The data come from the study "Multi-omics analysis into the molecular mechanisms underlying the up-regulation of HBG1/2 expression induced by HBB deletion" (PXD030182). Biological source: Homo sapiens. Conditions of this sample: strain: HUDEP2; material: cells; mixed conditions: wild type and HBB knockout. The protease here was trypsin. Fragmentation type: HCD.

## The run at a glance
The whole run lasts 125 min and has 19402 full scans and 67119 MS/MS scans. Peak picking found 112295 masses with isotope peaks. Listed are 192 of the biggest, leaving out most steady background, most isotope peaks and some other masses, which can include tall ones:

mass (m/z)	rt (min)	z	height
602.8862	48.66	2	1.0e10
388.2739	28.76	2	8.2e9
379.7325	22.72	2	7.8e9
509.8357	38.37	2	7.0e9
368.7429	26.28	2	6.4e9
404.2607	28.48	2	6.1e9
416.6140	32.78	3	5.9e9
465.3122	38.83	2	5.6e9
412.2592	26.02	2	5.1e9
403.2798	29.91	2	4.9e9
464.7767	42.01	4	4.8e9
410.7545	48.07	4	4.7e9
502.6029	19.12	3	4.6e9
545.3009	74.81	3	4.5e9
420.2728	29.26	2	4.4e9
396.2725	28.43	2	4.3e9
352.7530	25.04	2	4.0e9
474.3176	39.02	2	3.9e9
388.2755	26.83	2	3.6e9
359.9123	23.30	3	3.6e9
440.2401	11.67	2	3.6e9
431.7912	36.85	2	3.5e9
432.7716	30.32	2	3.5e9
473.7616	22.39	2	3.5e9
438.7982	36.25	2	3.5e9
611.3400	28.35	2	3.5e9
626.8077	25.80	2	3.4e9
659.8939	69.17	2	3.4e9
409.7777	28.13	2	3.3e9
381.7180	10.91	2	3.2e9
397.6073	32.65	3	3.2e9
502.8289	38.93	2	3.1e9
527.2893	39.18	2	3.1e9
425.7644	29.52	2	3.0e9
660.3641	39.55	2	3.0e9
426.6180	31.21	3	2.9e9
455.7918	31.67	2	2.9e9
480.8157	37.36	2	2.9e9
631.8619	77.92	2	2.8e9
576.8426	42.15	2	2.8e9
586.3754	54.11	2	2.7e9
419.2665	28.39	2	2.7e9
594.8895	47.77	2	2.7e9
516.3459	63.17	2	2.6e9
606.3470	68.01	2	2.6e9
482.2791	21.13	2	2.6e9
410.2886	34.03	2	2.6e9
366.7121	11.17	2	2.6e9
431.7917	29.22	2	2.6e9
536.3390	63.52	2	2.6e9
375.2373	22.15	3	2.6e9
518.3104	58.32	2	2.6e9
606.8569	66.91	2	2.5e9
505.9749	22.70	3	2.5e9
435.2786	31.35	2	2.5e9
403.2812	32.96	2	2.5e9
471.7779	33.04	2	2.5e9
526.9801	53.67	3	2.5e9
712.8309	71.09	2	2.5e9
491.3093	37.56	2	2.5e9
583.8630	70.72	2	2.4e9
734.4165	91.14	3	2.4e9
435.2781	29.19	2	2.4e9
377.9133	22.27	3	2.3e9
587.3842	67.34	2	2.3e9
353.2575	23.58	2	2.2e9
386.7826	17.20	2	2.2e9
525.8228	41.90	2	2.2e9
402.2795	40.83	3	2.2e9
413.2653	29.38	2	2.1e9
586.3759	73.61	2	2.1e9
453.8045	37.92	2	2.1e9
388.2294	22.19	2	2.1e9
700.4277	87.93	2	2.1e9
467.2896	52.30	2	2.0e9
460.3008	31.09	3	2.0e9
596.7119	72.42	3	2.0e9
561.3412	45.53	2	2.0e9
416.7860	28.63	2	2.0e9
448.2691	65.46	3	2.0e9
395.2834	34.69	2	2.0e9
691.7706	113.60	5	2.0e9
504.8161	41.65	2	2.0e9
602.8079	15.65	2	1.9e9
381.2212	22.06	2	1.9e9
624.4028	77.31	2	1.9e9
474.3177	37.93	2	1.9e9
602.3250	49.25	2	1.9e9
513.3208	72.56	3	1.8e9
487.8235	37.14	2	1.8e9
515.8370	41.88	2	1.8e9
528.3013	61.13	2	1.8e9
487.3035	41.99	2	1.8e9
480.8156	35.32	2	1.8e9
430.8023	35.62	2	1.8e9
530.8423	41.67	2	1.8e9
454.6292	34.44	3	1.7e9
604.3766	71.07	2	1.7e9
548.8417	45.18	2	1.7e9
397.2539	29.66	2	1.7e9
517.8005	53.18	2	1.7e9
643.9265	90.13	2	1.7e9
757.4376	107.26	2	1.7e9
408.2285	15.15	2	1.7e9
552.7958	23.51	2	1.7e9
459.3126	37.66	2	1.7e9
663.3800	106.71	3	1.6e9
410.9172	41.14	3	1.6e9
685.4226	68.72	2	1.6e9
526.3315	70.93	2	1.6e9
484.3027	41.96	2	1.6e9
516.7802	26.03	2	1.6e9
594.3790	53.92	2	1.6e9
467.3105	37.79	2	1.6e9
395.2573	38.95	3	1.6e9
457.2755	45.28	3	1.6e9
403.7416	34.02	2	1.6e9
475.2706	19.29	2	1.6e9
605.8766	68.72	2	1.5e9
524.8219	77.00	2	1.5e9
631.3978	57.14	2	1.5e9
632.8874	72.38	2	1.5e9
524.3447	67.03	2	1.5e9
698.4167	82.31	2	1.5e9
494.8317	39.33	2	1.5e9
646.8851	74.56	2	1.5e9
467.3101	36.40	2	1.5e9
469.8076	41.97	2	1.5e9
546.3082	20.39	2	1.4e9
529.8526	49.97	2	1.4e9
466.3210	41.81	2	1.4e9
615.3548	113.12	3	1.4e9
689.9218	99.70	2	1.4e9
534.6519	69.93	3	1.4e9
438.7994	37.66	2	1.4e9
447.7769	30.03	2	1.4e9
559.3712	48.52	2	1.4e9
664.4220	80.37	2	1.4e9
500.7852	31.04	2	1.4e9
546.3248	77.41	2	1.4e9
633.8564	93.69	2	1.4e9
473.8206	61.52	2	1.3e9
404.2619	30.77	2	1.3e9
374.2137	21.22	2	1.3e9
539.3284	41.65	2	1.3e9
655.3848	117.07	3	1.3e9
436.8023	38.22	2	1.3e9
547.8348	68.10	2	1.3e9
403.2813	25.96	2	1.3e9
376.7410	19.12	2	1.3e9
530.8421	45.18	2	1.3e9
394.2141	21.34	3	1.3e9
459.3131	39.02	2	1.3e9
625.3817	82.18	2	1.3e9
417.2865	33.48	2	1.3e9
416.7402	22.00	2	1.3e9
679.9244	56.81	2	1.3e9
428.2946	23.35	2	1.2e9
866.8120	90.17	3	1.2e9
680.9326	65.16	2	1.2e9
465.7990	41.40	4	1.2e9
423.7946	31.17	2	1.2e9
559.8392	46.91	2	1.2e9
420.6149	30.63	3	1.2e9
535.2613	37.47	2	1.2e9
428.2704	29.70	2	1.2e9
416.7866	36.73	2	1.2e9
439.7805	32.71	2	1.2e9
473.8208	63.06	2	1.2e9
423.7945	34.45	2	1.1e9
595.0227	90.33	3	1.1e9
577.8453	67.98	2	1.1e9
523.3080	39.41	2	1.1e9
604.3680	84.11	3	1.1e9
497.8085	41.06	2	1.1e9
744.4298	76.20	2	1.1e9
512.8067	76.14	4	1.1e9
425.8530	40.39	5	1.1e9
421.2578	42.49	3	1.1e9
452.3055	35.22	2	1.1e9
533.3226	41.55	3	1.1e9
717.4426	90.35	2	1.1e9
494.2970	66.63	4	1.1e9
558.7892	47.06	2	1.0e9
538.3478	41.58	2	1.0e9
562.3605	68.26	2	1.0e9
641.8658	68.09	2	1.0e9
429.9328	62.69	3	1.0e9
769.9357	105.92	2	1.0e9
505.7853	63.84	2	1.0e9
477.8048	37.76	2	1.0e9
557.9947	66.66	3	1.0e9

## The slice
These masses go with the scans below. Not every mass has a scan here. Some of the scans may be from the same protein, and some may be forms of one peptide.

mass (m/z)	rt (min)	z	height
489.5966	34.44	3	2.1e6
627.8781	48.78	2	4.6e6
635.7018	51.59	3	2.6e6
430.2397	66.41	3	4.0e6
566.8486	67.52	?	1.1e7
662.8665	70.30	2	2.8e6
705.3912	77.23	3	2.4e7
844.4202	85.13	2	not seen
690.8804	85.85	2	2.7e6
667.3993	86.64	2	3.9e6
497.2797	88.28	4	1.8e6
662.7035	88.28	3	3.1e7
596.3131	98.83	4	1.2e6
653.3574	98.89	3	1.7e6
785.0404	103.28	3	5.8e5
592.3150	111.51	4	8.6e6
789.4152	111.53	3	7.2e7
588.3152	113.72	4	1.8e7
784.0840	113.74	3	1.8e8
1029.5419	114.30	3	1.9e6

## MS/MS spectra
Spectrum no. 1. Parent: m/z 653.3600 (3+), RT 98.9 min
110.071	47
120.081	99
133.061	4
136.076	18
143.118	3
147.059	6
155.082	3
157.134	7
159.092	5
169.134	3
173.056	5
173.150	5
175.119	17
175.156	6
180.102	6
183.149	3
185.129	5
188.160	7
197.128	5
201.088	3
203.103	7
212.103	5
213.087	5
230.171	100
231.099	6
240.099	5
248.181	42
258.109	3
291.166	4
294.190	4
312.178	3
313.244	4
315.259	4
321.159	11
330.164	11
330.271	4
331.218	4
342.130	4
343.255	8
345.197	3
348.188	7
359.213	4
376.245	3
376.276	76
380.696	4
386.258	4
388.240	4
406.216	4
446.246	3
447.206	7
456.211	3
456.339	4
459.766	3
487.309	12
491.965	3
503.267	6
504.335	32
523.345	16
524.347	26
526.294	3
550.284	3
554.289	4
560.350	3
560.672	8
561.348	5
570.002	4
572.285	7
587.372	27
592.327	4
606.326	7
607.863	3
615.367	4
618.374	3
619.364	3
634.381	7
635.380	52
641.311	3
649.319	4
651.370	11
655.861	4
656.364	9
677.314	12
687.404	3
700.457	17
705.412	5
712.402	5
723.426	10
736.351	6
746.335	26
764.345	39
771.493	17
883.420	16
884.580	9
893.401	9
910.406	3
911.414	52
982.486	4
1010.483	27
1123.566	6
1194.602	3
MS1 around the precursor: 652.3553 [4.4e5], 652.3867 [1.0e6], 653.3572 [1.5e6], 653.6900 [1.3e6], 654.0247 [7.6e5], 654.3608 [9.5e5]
Fragment assignments: 120.08 is immonium F, 230.17 is whole tag, 331.22 is a1, 359.21 is b1, 376.28 is y1, 446.25 is b2, 487.31 is y2-NH3, 503.27 is b3, 504.34 is y2, 587.37 is y3-CH4SO, 649.32 is a4, 651.37 is y3, 677.31 is b4, 700.46 is y4-CH4SO, 736.35 is a5, 746.34 is b5-H2O, 764.35 is b5, 771.49 is y5-CH4SO, 883.42 is a6, 884.58 is y6-CH4SO, 893.40 is b6-H2O, 911.41 is b6, 982.49 is a7, 1010.48 is b7, 1123.57 is b8, 1194.60 is b9
Peptide: [+229.1629]-ESGC[+71.0371]SFVLALM[+15.9949]QK[+229.1629] 90%
Source protein: Calpain-1 catalytic subunit (CAPN1, P07384)

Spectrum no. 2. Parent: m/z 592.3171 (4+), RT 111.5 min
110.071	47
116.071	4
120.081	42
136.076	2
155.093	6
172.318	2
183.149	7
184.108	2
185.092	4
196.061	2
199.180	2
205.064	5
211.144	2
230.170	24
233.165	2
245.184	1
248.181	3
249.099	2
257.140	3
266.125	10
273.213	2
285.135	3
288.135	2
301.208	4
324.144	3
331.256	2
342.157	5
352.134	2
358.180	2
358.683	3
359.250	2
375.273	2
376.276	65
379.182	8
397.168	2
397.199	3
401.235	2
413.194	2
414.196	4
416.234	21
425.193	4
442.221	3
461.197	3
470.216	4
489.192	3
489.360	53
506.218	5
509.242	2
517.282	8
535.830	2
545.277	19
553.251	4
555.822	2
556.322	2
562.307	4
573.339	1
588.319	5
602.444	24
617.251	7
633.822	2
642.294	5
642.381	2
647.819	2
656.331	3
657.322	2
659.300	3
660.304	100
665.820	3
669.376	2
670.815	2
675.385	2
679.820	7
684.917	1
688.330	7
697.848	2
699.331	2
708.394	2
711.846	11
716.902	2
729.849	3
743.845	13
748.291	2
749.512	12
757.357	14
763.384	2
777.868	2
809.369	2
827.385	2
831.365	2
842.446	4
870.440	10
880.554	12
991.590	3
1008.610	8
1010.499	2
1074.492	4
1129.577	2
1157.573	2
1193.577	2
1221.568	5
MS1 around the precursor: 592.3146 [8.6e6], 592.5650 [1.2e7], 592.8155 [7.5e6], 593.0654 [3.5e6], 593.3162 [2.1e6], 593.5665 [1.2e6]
Fragment assignments: 110.07 is immonium H, 120.08 is immonium F, 183.15 is internal PI-CO, 205.06 is internal M(ox)G, 211.14 is internal PI, 230.17 is whole tag, 245.18 is y2 2+, 257.14 is internal FH-CO, 266.13 is internal HQ, 273.21 is a1, 285.14 is internal FH, 301.21 is b1, 342.16 is internal GFH, 352.13 is internal M(ox)GF, 358.18 is internal PIM(ox), 359.25 is y1-NH3, 376.28 is y1, 397.17 is internal HQM, 413.19 is internal FHQ, 416.23 is b2, 470.22 is internal GFHQ, 489.19 is internal M(ox)GFH, 489.36 is y2, 517.28 is a3, 545.28 is b3, 573.34 is y7 2+, 602.44 is y3, 642.29 is b4-H2O, 660.30 is b4, 670.82 is b10-H2O 2+, 675.39 is y9 2+, 679.82 is b10 2+, 699.33 is internal PIM(ox)GFH, 743.85 is b11 2+, 749.51 is y4, 757.36 is b5, 809.37 is b12 2+, 842.45 is a6, 870.44 is b6, 880.55 is y5, 991.59 is y6-NH3, 1008.61 is y6, 1010.50 is b8-CH4SO, 1074.49 is b8, 1157.57 is b9-CH4SO, 1193.58 is a9, 1221.57 is b9
Peptide: (tmt)-ADEDPIM(ox)GFHQMFLLK(tmt) 90%
Source protein: Nuclear transport factor 2 (NUTF2, P61970)

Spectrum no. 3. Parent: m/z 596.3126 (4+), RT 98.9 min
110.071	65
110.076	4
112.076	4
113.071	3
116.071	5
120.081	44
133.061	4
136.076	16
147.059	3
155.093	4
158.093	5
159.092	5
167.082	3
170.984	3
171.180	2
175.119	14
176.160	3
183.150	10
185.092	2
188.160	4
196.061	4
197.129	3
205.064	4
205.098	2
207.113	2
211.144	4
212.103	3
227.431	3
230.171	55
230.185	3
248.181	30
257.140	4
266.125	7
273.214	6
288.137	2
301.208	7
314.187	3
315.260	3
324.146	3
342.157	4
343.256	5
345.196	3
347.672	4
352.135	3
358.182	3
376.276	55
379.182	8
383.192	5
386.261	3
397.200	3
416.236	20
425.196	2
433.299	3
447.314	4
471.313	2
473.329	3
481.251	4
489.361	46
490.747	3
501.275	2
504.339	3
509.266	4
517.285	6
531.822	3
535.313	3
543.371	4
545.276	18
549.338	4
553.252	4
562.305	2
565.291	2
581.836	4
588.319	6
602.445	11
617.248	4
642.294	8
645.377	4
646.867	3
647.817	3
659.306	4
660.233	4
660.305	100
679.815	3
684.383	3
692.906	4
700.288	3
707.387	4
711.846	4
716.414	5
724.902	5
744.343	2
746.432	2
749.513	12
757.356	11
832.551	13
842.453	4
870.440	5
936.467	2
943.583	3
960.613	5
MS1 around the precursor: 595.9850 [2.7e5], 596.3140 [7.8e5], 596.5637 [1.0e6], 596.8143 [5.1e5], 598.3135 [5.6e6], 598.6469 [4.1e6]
Compared with scan 2, this peptide measures about 15.98 Da heavier. The peaks in common include scan 2's b4, b5, b6, b10 2+, y1, y2, y3 and y4.
Fragment assignments: 110.07 is immonium H, 120.08 is immonium F, 183.15 is internal PI-CO, 205.06 is internal M(ox)G, 205.10 is internal GF, 211.14 is internal PI, 230.17 is whole tag, 266.13 is internal HQ, 273.21 is a1, 301.21 is b1, 342.16 is internal GFH, 352.14 is internal M(ox)GF, 358.18 is internal PIM(ox), 376.28 is y1, 416.24 is b2, 489.36 is y2, 517.29 is a3, 545.28 is b3, 602.45 is y3, 642.29 is b4-H2O, 660.31 is b4, 679.82 is b10 2+, 749.51 is y4, 757.36 is b5, 832.55 is y5-CH4SO, 842.45 is a6, 870.44 is b6, 960.61 is y6-CH4SO
Peptide: (tmt)-ADEDPIM(ox)GFHQM(ox)FLLK(tmt) 99%
Source protein: Nuclear transport factor 2 (NUTF2, P61970)

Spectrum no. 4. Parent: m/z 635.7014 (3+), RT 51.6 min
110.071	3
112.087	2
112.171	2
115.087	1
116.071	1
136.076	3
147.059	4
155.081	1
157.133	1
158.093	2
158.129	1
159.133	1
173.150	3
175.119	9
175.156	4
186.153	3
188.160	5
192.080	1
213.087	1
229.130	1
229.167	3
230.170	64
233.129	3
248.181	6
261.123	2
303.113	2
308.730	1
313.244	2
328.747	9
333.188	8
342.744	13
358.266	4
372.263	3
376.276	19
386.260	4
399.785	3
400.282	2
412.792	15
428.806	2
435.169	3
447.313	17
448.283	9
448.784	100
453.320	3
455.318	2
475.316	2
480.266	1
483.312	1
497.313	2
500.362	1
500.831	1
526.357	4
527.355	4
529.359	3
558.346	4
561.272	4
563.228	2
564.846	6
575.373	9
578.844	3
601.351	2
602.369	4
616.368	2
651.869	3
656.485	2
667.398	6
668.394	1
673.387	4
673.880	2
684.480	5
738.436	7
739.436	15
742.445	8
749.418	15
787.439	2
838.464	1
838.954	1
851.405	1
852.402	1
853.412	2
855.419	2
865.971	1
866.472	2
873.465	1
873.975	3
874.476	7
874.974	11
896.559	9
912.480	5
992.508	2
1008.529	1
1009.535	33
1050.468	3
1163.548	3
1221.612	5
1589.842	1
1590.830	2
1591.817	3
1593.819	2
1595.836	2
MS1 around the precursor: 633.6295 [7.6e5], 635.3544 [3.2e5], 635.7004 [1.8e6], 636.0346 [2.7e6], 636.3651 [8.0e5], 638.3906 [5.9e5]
Fragment assignments: 136.08 is immonium Y, 213.09 is internal PD, 230.17 is whole tag, 233.13 is internal PY-CO, 261.12 is internal PY, 303.11 is internal C[+71.0371]Q, 342.74 is b2 2+, 358.27 is y1-H2O, 376.28 is y1, 435.17 is internal PYC[+71.0371], 447.31 is y2, 448.78 is b4 2+, 455.32 is internal K[+229.1629]P, 497.31 is b5 2+, 558.35 is y3-NH3, 563.23 is internal PYC[+71.0371]Q, 575.37 is y3, 578.84 is b6 2+, 656.49 is a2, 667.40 is internal K[+229.1629]PDP, 684.48 is b2, 749.42 is y4, 896.56 is b4, 912.48 is y5, 992.51 is y6-NH3, 1009.54 is y6, 1221.61 is y8
Peptide: [+229.1629]-PK[+229.1629]PDPYC[+71.0371]QAK[+229.1629] 90%
Source protein: Bis(monoacylglycero)phosphate synthase CLN5 (CLN5, O75503)

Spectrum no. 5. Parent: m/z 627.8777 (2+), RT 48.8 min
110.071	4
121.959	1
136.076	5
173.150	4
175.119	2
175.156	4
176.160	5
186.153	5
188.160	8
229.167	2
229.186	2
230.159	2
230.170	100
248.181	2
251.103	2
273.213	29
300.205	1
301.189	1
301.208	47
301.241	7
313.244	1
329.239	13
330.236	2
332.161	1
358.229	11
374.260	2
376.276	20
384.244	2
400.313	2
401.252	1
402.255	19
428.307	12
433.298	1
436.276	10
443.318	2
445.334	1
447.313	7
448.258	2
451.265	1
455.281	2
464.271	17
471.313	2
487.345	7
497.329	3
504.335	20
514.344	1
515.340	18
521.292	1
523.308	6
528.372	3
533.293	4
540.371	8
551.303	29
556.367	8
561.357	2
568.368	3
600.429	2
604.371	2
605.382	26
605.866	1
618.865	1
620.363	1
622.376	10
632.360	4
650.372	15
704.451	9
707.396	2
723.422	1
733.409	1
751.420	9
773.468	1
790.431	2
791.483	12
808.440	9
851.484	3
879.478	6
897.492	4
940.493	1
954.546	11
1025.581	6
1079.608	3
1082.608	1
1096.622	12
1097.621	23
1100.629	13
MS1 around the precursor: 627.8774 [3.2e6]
Fragment assignments: 136.08 is immonium Y, 230.17 is whole tag, 251.10 is internal YS, 273.21 is a1, 301.21 is b1, 376.28 is y1, 436.28 is a2, 447.31 is y2, 464.27 is b2, 504.34 is y3, 523.31 is a3, 533.29 is b3-H2O, 551.30 is b3, 605.38 is y4, 622.38 is a4, 632.36 is b4-H2O, 650.37 is b4, 704.45 is y5, 723.42 is a5, 733.41 is b5-H2O, 751.42 is b5, 773.47 is y6-H2O, 790.43 is b6-H2O, 791.48 is y6, 808.44 is b6, 851.48 is a7, 879.48 is b7, 954.55 is y7
Peptide: (tmt)-AYSVTGAK(tmt) 99%
Source protein: Calpain-1 catalytic subunit (CAPN1, P07384)

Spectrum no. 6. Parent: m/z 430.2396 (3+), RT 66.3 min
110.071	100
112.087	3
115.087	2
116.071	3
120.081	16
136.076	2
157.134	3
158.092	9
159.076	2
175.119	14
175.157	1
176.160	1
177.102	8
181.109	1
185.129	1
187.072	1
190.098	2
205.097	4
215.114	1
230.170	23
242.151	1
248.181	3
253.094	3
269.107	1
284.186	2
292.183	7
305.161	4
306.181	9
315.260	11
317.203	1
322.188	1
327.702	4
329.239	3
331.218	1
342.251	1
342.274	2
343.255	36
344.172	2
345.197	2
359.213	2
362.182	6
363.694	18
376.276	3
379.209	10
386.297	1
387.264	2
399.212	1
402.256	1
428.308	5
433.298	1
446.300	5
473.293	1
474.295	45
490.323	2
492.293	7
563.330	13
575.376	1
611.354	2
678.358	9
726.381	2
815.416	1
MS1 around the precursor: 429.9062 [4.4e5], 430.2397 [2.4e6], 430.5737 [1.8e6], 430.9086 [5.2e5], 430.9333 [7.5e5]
Fragment assignments: 110.07 is immonium H, 112.09 is immonium R-NH3, 120.08 is immonium F, 157.13 is internal AI-CO, 158.09 is y1-NH3, 159.08 is internal DA-CO, 175.12 is y1, 177.10 is internal GF-CO, 185.13 is internal AI, 187.07 is internal DA, 205.10 is internal GF, 230.17 is whole tag, 242.15 is internal AIG, 253.09 is internal HD, 269.11 is internal MH, 305.16 is y2-NH3, 306.18 is b3 2+, 315.26 is a1, 322.19 is y2, 343.26 is b1, 362.18 is y3-NH3, 363.69 is b4 2+, 379.21 is y3, 399.21 is b5 2+, 446.30 is a2, 474.30 is b2, 492.29 is y4, 563.33 is y5, 611.35 is b3, 678.36 is y6, 726.38 is b4, 815.42 is y7
Peptide: (tmt)-IMHDAIGFR 99%
Source protein: Bis(monoacylglycero)phosphate synthase CLN5 (CLN5, O75503)

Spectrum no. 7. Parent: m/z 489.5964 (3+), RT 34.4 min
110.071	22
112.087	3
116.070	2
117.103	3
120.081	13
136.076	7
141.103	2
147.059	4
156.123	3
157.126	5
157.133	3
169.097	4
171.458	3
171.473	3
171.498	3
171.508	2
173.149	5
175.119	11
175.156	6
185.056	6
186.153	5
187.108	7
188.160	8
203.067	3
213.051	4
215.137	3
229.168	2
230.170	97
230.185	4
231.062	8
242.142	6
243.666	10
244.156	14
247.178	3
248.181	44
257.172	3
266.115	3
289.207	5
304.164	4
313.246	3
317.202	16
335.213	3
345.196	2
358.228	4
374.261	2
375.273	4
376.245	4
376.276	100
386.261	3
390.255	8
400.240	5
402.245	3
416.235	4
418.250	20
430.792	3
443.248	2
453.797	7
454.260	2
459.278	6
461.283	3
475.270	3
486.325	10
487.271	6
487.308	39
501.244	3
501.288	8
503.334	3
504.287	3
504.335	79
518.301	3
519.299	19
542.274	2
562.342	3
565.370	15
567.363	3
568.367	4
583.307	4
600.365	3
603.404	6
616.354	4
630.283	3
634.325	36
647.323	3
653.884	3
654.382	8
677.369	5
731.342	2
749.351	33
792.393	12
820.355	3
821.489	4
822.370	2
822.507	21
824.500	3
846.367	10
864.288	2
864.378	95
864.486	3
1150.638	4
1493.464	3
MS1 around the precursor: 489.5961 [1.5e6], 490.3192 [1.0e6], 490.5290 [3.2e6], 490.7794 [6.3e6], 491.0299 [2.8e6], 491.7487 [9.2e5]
Fragment assignments: 203.07 is internal DD-CO, 230.17 is whole tag, 231.06 is internal DD, 244.16 is y2-NH3 2+, 289.21 is a1, 317.20 is b1, 376.28 is y1, 390.26 is a2, 400.24 is b2-H2O, 418.25 is b2, 486.33 is y2-H2O, 487.31 is y2-NH3, 501.29 is b3-H2O, 504.34 is y2, 519.30 is b3, 603.40 is y3, 634.33 is b4, 731.34 is b5-H2O, 749.35 is b5, 846.37 is b6-H2O, 864.38 is b6
Peptide: (tmt)-STTDDDVQK(tmt) 99%
Source protein: Nuclear receptor coactivator 1 (NCOA1, Q15788)

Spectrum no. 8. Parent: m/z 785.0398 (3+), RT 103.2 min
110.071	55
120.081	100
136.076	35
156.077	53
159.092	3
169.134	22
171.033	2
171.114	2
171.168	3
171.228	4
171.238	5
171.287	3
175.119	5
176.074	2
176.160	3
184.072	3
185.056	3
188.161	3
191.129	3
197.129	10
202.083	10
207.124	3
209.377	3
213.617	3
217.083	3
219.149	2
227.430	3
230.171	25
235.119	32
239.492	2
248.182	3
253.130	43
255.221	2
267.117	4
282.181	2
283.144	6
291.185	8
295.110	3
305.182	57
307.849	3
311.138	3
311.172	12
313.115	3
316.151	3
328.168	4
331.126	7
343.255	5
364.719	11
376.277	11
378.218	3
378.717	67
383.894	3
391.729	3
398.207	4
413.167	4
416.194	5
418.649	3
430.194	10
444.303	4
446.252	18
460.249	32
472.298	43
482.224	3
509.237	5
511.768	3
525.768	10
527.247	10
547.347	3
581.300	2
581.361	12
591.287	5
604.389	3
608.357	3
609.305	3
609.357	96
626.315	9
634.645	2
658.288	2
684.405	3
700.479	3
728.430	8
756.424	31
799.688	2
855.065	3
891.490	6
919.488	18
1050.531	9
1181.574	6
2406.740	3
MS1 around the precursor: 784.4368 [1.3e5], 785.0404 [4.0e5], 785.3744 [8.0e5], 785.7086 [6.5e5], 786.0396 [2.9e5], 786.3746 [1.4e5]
Fragment assignments: 110.07 is immonium H, 120.08 is immonium F, 136.08 is immonium Y, 156.08 is y1, 169.13 is internal PV-CO, 184.07 is internal NS-H2O, 197.13 is internal PV, 202.08 is internal NS, 217.08 is internal SE, 230.17 is whole tag, 235.12 is y2-H2O, 253.13 is y2, 267.12 is internal YM-CO, 283.14 is internal FY-CO, 295.11 is internal YM, 305.18 is b3 2+, 311.14 is internal FY, 311.17 is internal PVN, 313.12 is internal NSE-H2O, 316.15 is internal SEV, 328.17 is internal MPV, 331.13 is internal NSE, 343.26 is b1, 378.72 is b4 2+, 398.21 is internal PVNS, 416.19 is y3, 430.19 is internal VNSE, 444.30 is a2, 460.25 is b5 2+, 472.30 is b2, 525.77 is b6 2+, 527.25 is internal PVNSE, 581.36 is a3, 591.29 is b7 2+, 609.36 is b3, 626.32 is internal PVNSEV, 728.43 is a4, 756.42 is b4, 891.49 is a5, 919.49 is b5, 1050.53 is b6, 1181.57 is b7
Peptide: (tmt)-LEHFYMMPVNSEVMYPH 99%
Source protein: Kinetochore protein Nuf2 (NUF2, Q9BZD4)

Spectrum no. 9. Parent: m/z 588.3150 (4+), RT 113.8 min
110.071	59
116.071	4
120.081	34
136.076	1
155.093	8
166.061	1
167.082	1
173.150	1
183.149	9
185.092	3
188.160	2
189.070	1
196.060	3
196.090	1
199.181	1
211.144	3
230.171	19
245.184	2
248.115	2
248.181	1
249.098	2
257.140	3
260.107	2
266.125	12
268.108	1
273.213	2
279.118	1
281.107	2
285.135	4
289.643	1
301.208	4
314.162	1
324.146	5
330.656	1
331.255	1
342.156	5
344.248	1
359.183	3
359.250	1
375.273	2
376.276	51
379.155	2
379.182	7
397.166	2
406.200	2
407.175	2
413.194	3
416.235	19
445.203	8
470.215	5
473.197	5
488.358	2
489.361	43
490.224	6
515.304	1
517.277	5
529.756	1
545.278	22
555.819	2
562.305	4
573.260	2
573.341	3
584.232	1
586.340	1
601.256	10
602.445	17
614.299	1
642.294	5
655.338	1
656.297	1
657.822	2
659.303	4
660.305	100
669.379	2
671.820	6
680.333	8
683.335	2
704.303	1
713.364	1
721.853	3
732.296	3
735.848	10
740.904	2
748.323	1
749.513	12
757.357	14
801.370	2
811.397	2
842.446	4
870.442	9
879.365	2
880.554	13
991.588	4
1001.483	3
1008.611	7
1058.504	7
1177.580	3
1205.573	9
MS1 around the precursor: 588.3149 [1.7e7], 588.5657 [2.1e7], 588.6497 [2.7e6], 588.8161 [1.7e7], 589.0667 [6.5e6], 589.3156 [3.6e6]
Relative to scan 2, the neutral mass is about 16.01 Da lighter. Recurring here: that scan's y1, y2, y2 2+, y3, y4, y5, y6 and y7 2+. Shifted by that mass, divided by the ion's charge: that scan's b8 to 1058.50, b9 to 1205.57, b10 2+ to 671.82, b11 2+ to 735.85, b12 2+ to 801.37.
Fragment assignments: 110.07 is immonium H, 120.08 is immonium F, 183.15 is internal PI-CO, 189.07 is internal MG, 211.14 is internal PI, 230.17 is whole tag, 245.18 is y2 2+, 257.14 is internal FH-CO, 260.11 is internal QM, 266.13 is internal HQ, 273.21 is a1, 279.12 is internal MF, 285.14 is internal FH, 301.21 is b1, 342.16 is internal GFH, 359.25 is y1-NH3, 376.28 is y1, 397.17 is internal HQM, 407.18 is internal QMF, 413.19 is internal FHQ, 416.24 is b2, 470.22 is internal GFHQ, 473.20 is internal MGFH, 489.36 is y2, 517.28 is a3, 545.28 is b3, 573.34 is y7 2+, 602.45 is y3, 642.29 is b4-H2O, 660.31 is b4, 671.82 is b10 2+, 683.34 is internal PIMGFH, 735.85 is b11 2+, 740.90 is y10 2+, 749.51 is y4, 757.36 is b5, 801.37 is b12 2+, 842.45 is a6, 870.44 is b6, 880.55 is y5, 991.59 is y6-NH3, 1001.48 is b7, 1008.61 is y6, 1058.50 is b8, 1177.58 is a9, 1205.57 is b9
Peptide: (tmt)-ADEDPIMGFHQMFLLK(tmt) 99%
Source protein: Nuclear transport factor 2 (NUTF2, P61970)

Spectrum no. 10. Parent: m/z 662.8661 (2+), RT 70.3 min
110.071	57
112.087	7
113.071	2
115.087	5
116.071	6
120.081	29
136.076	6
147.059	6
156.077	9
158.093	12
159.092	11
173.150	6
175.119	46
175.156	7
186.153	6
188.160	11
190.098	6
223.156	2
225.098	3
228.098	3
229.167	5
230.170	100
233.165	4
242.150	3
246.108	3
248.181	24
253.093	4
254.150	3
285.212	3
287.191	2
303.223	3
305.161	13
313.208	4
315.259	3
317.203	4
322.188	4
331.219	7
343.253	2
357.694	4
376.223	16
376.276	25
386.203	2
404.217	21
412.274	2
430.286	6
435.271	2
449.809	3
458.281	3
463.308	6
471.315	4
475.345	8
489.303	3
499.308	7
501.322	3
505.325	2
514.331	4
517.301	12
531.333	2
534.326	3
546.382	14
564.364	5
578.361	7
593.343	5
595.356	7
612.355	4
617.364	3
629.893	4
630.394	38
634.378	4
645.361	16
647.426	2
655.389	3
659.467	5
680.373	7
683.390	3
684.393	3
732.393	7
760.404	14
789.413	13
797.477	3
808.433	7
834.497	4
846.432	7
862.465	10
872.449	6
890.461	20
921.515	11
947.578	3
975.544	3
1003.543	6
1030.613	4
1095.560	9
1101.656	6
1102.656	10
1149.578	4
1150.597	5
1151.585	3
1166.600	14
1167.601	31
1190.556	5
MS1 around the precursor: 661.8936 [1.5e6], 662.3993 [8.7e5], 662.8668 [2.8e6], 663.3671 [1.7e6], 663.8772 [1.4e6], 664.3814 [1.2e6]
Fragment assignments: 112.09 is immonium R-NH3, 120.08 is immonium F, 158.09 is y1-NH3, 175.12 is y1, 228.10 is internal SGT-H2O, 230.17 is whole tag, 246.11 is internal SGT, 305.16 is y2-NH3, 322.19 is y2, 376.22 is a1, 386.20 is internal LQSG, 404.22 is b1, 435.27 is y3, 489.30 is a2, 517.30 is b2, 593.34 is y5, 617.36 is a3, 645.36 is b3, 680.37 is y6, 732.39 is b4, 789.41 is b5, 808.43 is y7, 862.47 is a6, 872.45 is b6-H2O, 890.46 is b6, 921.52 is y8, 1003.54 is b7
Peptide: [+229.1629]-C[+71.0371]LQSGTLFR 90%
Source protein: Calpain-1 catalytic subunit (CAPN1, P07384)

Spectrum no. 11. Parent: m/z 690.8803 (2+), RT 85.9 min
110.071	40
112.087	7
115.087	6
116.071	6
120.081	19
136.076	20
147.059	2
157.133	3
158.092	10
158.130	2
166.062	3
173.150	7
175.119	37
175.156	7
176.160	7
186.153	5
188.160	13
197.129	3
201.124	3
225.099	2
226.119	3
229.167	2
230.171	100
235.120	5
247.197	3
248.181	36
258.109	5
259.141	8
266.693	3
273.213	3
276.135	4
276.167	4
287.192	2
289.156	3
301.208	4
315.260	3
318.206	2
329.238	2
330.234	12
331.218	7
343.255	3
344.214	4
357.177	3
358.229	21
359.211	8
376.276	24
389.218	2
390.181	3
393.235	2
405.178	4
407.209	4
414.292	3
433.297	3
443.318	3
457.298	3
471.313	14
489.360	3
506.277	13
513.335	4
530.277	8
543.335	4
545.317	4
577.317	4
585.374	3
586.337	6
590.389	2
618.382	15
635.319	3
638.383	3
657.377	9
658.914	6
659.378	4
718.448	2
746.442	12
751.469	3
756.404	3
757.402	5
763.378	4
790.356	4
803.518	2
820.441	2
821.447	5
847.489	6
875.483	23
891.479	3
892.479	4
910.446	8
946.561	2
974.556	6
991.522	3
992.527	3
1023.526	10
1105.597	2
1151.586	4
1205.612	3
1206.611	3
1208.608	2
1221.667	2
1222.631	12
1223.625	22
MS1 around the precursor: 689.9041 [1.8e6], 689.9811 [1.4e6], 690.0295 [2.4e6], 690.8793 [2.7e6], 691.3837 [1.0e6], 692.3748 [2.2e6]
Fragment assignments: 112.09 is immonium R-NH3, 120.08 is immonium F, 158.09 is y1-NH3, 175.12 is y1, 230.17 is whole tag, 259.14 is y2-NH3, 276.17 is y2, 330.23 is a1, 357.18 is internal QEV, 358.23 is b1, 389.22 is internal LFQ, 390.18 is y3-NH3, 405.18 is internal FQE, 407.21 is y3, 443.32 is a2, 471.31 is b2, 506.28 is y4, 590.39 is a3, 618.38 is b3, 635.32 is y5, 718.45 is a4, 746.44 is b4, 763.38 is y6, 847.49 is a5, 875.48 is b5, 910.45 is y7, 946.56 is a6, 974.56 is b6, 1023.53 is y8, 1105.60 is b7
Peptide: (tmt)-QLFQEVMTR 99%
Source protein: Nuclear receptor coactivator 1 (NCOA1, Q15788)
Likely co-fragmented peptide: (tmt)-NLEAYAANPHSFVFTR (3+), giving 457.30 is b2, 586.34 is b3, 657.38 is b4, 756.40 is y6, 820.44 is b5, 891.48 is b6

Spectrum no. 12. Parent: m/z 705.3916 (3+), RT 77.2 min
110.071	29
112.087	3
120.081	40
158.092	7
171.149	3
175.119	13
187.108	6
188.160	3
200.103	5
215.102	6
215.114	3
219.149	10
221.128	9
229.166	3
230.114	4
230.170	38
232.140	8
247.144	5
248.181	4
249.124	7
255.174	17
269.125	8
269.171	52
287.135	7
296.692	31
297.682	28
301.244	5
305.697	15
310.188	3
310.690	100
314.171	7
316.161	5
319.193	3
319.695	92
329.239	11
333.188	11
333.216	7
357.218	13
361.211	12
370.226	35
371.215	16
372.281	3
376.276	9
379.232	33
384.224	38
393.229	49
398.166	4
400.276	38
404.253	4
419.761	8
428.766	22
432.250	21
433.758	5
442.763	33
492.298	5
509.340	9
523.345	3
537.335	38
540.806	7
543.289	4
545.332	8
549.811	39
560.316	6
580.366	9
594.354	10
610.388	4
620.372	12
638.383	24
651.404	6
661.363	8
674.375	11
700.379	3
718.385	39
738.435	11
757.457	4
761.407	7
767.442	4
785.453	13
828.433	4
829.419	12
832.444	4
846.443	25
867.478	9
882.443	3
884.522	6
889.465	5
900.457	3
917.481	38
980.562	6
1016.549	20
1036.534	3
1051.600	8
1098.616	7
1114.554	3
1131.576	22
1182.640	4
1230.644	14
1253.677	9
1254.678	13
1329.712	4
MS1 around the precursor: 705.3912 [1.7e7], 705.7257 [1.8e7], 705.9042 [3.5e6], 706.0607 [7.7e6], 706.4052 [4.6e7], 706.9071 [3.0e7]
Fragment assignments: 110.07 is immonium H, 112.09 is immonium R-NH3, 120.08 is immonium F, 158.09 is y1-NH3, 175.12 is y1, 187.11 is internal VD-CO, 200.10 is internal AQ, 215.10 is internal VD, 215.11 is y2-NH3, 219.15 is internal FV-CO, 221.13 is internal TF-CO, 230.11 is internal TQ, 230.17 is whole tag, 232.14 is y2, 247.14 is internal FV, 249.12 is internal TF, 269.13 is internal QGT-H2O, 269.17 is b3 2+, 287.14 is internal QGT, 301.24 is a1, 310.69 is b4-H2O 2+, 314.17 is internal VVD, 316.16 is y3-NH3, 319.70 is b4 2+, 329.24 is b1, 333.19 is y3, 372.28 is a2, 384.22 is b5-H2O 2+, 393.23 is b5 2+, 400.28 is b2, 433.76 is b6-H2O 2+, 442.76 is b6 2+, 492.30 is b7 2+, 509.34 is a3, 537.34 is b3, 540.81 is b8-H2O 2+, 543.29 is y5-NH3, 549.81 is b8 2+, 560.32 is y5, 610.39 is a4, 620.37 is b4-H2O, 638.38 is b4, 661.36 is y6, 700.38 is y7-H2O, 718.39 is y7, 757.46 is a5, 767.44 is b5-H2O, 785.45 is b5, 828.43 is y8-H2O, 829.42 is y8-NH3, 846.44 is y8, 884.52 is b6, 900.46 is y9-NH3, 917.48 is y9, 1016.55 is y10, 1098.62 is b8, 1114.55 is y11-NH3, 1131.58 is y11, 1230.64 is y12, 1329.71 is y13
Peptide: (tmt)-VAHTFVVDVAQGTQVTGR 99%
Source protein: Proliferation-associated protein 2G4 (PA2G4, Q9UQ80)

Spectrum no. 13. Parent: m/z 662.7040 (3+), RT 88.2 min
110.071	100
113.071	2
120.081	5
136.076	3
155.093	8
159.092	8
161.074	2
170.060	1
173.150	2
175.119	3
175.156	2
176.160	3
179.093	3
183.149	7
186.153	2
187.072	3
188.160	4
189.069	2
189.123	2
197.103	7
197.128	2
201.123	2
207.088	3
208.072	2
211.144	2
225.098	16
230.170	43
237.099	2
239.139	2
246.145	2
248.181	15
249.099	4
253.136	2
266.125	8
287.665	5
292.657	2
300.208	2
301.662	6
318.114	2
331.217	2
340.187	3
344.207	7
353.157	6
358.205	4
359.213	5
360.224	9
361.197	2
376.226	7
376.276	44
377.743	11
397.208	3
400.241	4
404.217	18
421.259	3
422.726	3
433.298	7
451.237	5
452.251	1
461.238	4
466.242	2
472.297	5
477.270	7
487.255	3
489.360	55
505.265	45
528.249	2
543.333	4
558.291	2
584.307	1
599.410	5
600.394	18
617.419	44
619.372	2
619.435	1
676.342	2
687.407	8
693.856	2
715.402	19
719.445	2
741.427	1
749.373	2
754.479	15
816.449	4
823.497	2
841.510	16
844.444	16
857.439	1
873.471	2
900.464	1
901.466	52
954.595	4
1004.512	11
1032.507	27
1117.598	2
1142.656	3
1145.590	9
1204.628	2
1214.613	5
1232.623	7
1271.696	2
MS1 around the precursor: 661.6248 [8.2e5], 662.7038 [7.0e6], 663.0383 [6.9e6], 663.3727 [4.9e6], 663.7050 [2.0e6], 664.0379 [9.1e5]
Fragment assignments: 110.07 is immonium H, 161.07 is internal GM-CO, 183.15 is internal PI-CO, 187.07 is internal EG, 189.07 is internal GM, 197.10 is internal SH-CO, 201.12 is internal LS, 207.09 is internal SH-H2O, 211.14 is internal PI, 225.10 is internal SH, 230.17 is whole tag, 266.13 is internal HQ, 318.11 is internal EGM, 340.19 is internal PIE, 353.16 is internal SHQ, 376.23 is a1, 376.28 is y1, 377.74 is y4 2+, 397.21 is internal PIEG, 404.22 is b1, 421.26 is y5 2+, 466.24 is internal LSHQ, 477.27 is a2, 487.26 is b2-H2O, 489.36 is y2, 505.27 is b2, 528.25 is internal PIEGM, 584.31 is b3-H2O, 599.41 is y3-H2O, 600.39 is y3-NH3, 617.42 is y3, 676.34 is b10-H2O 2+, 687.41 is a4, 715.40 is b4, 741.43 is y11 2+, 749.37 is b11 2+, 754.48 is y4, 816.45 is a5, 823.50 is y5-H2O, 841.51 is y5, 844.44 is b5, 873.47 is a6, 901.47 is b6, 954.60 is y6, 1004.51 is a7, 1032.51 is b7, 1117.60 is a8, 1142.66 is y8, 1145.59 is b8, 1204.63 is a9, 1214.61 is b9-H2O, 1232.62 is b9, 1271.70 is y9
Peptide: [+229.1629]-C[+71.0371]TPIEGMLSHQLK[+229.1629] 90%
Source protein: Proliferation-associated protein 2G4 (PA2G4, Q9UQ80)

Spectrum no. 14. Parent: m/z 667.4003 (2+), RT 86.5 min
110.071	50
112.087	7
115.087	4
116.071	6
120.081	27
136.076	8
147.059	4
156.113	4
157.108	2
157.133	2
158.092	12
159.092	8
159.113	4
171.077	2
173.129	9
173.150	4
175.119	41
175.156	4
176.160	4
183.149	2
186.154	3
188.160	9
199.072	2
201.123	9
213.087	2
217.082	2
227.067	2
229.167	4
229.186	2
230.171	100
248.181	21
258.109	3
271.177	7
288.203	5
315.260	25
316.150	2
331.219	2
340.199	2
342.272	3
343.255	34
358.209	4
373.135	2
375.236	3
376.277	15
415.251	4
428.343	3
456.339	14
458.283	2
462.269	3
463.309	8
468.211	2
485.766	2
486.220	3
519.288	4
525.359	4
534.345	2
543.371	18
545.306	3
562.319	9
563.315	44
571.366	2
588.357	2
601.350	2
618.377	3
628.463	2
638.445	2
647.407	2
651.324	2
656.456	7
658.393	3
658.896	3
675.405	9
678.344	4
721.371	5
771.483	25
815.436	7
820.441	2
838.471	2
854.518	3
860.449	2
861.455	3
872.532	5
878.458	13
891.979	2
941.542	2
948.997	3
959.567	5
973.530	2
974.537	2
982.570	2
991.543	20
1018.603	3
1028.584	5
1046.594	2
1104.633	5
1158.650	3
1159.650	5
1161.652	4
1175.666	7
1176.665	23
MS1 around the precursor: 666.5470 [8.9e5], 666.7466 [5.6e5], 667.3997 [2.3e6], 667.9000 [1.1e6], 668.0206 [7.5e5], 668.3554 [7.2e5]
Fragment assignments: 112.09 is immonium R-NH3, 157.11 is y1-H2O, 158.09 is y1-NH3, 173.13 is internal IS-CO, 175.12 is y1, 199.07 is internal DT-H2O, 201.12 is internal IS, 217.08 is internal DT, 230.17 is whole tag, 271.18 is y2-NH3, 288.20 is y2, 315.26 is a1, 316.15 is internal SID, 343.26 is b1, 358.21 is y3-NH3, 375.24 is y3, 428.34 is a2, 456.34 is b2, 462.27 is y4, 525.36 is b3-H2O, 543.37 is b3, 545.31 is y5-H2O, 563.32 is y5, 628.46 is a4, 638.45 is b4-H2O, 656.46 is b4, 658.39 is p-H2O 2+, 658.90 is p-H2O 2+ iso1, 678.34 is y6, 771.48 is b5, 854.52 is b6-H2O, 860.45 is y8-H2O, 872.53 is b6, 878.46 is y8, 959.57 is b7, 973.53 is y9-H2O, 974.54 is y9-H2O iso1, 991.54 is y9, 1018.60 is a8, 1028.58 is b8-H2O, 1046.59 is b8
Peptide: (tmt)-IISIDTSSLR 99%
Source protein: Nuclear receptor coactivator 1 (NCOA1, Q15788)

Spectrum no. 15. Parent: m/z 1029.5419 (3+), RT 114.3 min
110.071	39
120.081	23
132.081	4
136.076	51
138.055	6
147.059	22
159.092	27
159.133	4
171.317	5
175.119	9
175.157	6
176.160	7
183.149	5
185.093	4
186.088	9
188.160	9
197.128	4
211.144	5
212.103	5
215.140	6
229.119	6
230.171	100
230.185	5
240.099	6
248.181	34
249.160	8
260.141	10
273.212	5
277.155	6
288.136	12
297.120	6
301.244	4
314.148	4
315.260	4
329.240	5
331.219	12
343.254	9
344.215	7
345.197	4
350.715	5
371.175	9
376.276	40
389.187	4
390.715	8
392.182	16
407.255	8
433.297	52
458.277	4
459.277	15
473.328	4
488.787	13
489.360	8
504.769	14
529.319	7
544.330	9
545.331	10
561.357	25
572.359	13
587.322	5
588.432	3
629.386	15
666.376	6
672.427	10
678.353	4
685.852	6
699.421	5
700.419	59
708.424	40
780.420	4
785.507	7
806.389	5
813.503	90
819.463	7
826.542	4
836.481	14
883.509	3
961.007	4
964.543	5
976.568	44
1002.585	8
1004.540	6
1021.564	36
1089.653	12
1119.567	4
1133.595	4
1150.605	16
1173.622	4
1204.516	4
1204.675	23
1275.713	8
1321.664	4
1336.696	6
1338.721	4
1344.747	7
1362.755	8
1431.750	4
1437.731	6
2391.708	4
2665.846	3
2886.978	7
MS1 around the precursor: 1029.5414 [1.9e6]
Fragment assignments: 120.08 is immonium F, 136.08 is immonium Y, 159.09 is immonium W, 186.09 is internal GQ, 197.13 is internal LT-H2O, 215.14 is internal LT, 229.12 is internal ID, 230.17 is whole tag, 249.16 is internal IY-CO, 260.14 is internal C[+71.0371]L-CO, 277.16 is internal IY, 288.14 is internal C[+71.0371]L, 314.15 is internal GQQ, 331.22 is b1, 371.18 is internal C[+71.0371]LT-H2O, 376.28 is y1, 389.19 is internal C[+71.0371]LT, 392.18 is internal YID, 433.30 is y2, 459.28 is b2, 544.33 is y3-NH3, 561.36 is y3, 572.36 is b3, 629.39 is b4, 672.43 is a5, 700.42 is b5, 708.42 is y4, 785.51 is a6, 813.50 is b6, 819.46 is y5-NH3, 836.48 is y5, 964.54 is y6, 976.57 is b7, 1004.54 is y7-NH3, 1021.56 is y7, 1089.65 is b8, 1150.61 is y8, 1204.68 is b9, 1275.71 is b10, 1336.70 is y9, 1344.75 is b11-H2O, 1362.76 is b11, 1437.73 is y10
Peptide: [+229.1629]-TQLGAIYIDASC[+71.0371]LTWEGQQFQGK[+229.1629] 90%
Source protein: Nuclear transport factor 2 (NUTF2, P61970)

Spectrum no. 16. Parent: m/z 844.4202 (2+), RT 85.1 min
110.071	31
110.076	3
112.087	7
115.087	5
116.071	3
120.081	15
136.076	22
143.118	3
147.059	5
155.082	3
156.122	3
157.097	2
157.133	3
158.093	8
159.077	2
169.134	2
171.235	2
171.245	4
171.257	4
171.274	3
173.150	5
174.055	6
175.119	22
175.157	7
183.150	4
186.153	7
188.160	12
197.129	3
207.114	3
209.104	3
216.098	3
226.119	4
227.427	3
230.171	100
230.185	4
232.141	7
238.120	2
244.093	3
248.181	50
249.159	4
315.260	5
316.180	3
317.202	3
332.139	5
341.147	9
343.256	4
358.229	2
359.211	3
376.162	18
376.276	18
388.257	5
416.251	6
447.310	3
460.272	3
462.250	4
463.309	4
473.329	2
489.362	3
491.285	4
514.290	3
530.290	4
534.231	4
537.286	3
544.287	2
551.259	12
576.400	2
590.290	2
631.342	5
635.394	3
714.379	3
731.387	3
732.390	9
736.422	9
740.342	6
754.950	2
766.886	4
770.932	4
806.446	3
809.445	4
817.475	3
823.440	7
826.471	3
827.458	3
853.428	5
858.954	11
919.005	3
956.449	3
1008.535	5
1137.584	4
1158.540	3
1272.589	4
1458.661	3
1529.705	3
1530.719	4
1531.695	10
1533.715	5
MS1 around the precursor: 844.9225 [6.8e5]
Fragment assignments: 112.09 is immonium R-NH3, 136.08 is immonium Y, 158.09 is y1-NH3, 175.12 is y1, 230.17 is whole tag, 332.14 is y5-NH3 2+, 376.16 is y2-NH3, 388.26 is a1, 416.25 is b1, 530.29 is b2, 534.23 is y4-NH3, 551.26 is y4, 631.34 is b3, 714.38 is b4-H2O, 732.39 is b4, 827.46 is b5-H2O, 956.45 is y7, 1008.54 is b6, 1137.58 is b7, 1158.54 is y9, 1272.59 is y10
Peptide: (tmt)-WNTTLYEGTW(diox)R 90%
Source protein: Calpain-1 catalytic subunit (CAPN1, P07384)

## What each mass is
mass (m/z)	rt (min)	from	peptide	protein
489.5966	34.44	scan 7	(tmt)-STTDDDVQK(tmt)	NCOA1
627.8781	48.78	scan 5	(tmt)-AYSVTGAK(tmt)	CAPN1
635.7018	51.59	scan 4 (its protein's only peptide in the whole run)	[+229.1629]-PK[+229.1629]PDPYC[+71.0371]QAK[+229.1629]	CLN5 (rests on one peptide)
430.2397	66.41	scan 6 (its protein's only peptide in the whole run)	(tmt)-IMHDAIGFR	CLN5 (rests on one peptide)
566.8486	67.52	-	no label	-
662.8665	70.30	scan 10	[+229.1629]-C[+71.0371]LQSGTLFR	CAPN1
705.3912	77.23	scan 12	(tmt)-VAHTFVVDVAQGTQVTGR	PA2G4
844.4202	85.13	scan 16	(tmt)-WNTTLYEGTW(diox)R	CAPN1
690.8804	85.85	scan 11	(tmt)-QLFQEVMTR	NCOA1
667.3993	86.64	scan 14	(tmt)-IISIDTSSLR	NCOA1
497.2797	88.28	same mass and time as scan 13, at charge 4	[+229.1629]-C[+71.0371]TPIEGMLSHQLK[+229.1629]	PA2G4
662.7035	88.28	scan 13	[+229.1629]-C[+71.0371]TPIEGMLSHQLK[+229.1629]	PA2G4
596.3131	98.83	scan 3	(tmt)-ADEDPIM(ox)GFHQM(ox)FLLK(tmt)	NUTF2
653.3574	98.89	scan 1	[+229.1629]-ESGC[+71.0371]SFVLALM[+15.9949]QK[+229.1629]	CAPN1
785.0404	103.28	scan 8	(tmt)-LEHFYMMPVNSEVMYPH	NUF2
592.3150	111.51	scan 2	(tmt)-ADEDPIM(ox)GFHQMFLLK(tmt)	NUTF2
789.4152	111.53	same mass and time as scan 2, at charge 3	(tmt)-ADEDPIM(ox)GFHQMFLLK(tmt)	NUTF2
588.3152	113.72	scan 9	(tmt)-ADEDPIMGFHQMFLLK(tmt)	NUTF2
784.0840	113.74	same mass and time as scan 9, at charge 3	(tmt)-ADEDPIMGFHQMFLLK(tmt)	NUTF2
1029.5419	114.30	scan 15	[+229.1629]-TQLGAIYIDASC[+71.0371]LTWEGQQFQGK[+229.1629]	NUTF2

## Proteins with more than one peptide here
- Scans 1, 5, 10 and 16: 4 peptides of Calpain-1 catalytic subunit (CAPN1, P07384). These scans cover residues 49-57, 273-280, 366-376 and 414-426 of its 714 residues.
- Scans 2, 3, 9 and 15: 2 peptides of Nuclear transport factor 2 (NUTF2, P61970). These scans cover residues 27-49 and 91-106 of its 127 residues.
- Scans 4 and 6: 2 peptides of Bis(monoacylglycero)phosphate synthase CLN5 (CLN5, O75503). These scans cover residues 64-73 and 115-123 of its 358 residues.
- Scans 7, 11 and 14: 3 peptides of Nuclear receptor coactivator 1 (NCOA1, Q15788). These scans cover residues 88-96, 272-281 and 312-320 of its 1441 residues.
- Scans 12 and 13: 2 peptides of Proliferation-associated protein 2G4 (PA2G4, Q9UQ80). These scans cover residues 121-138 and 179-191 of its 394 residues.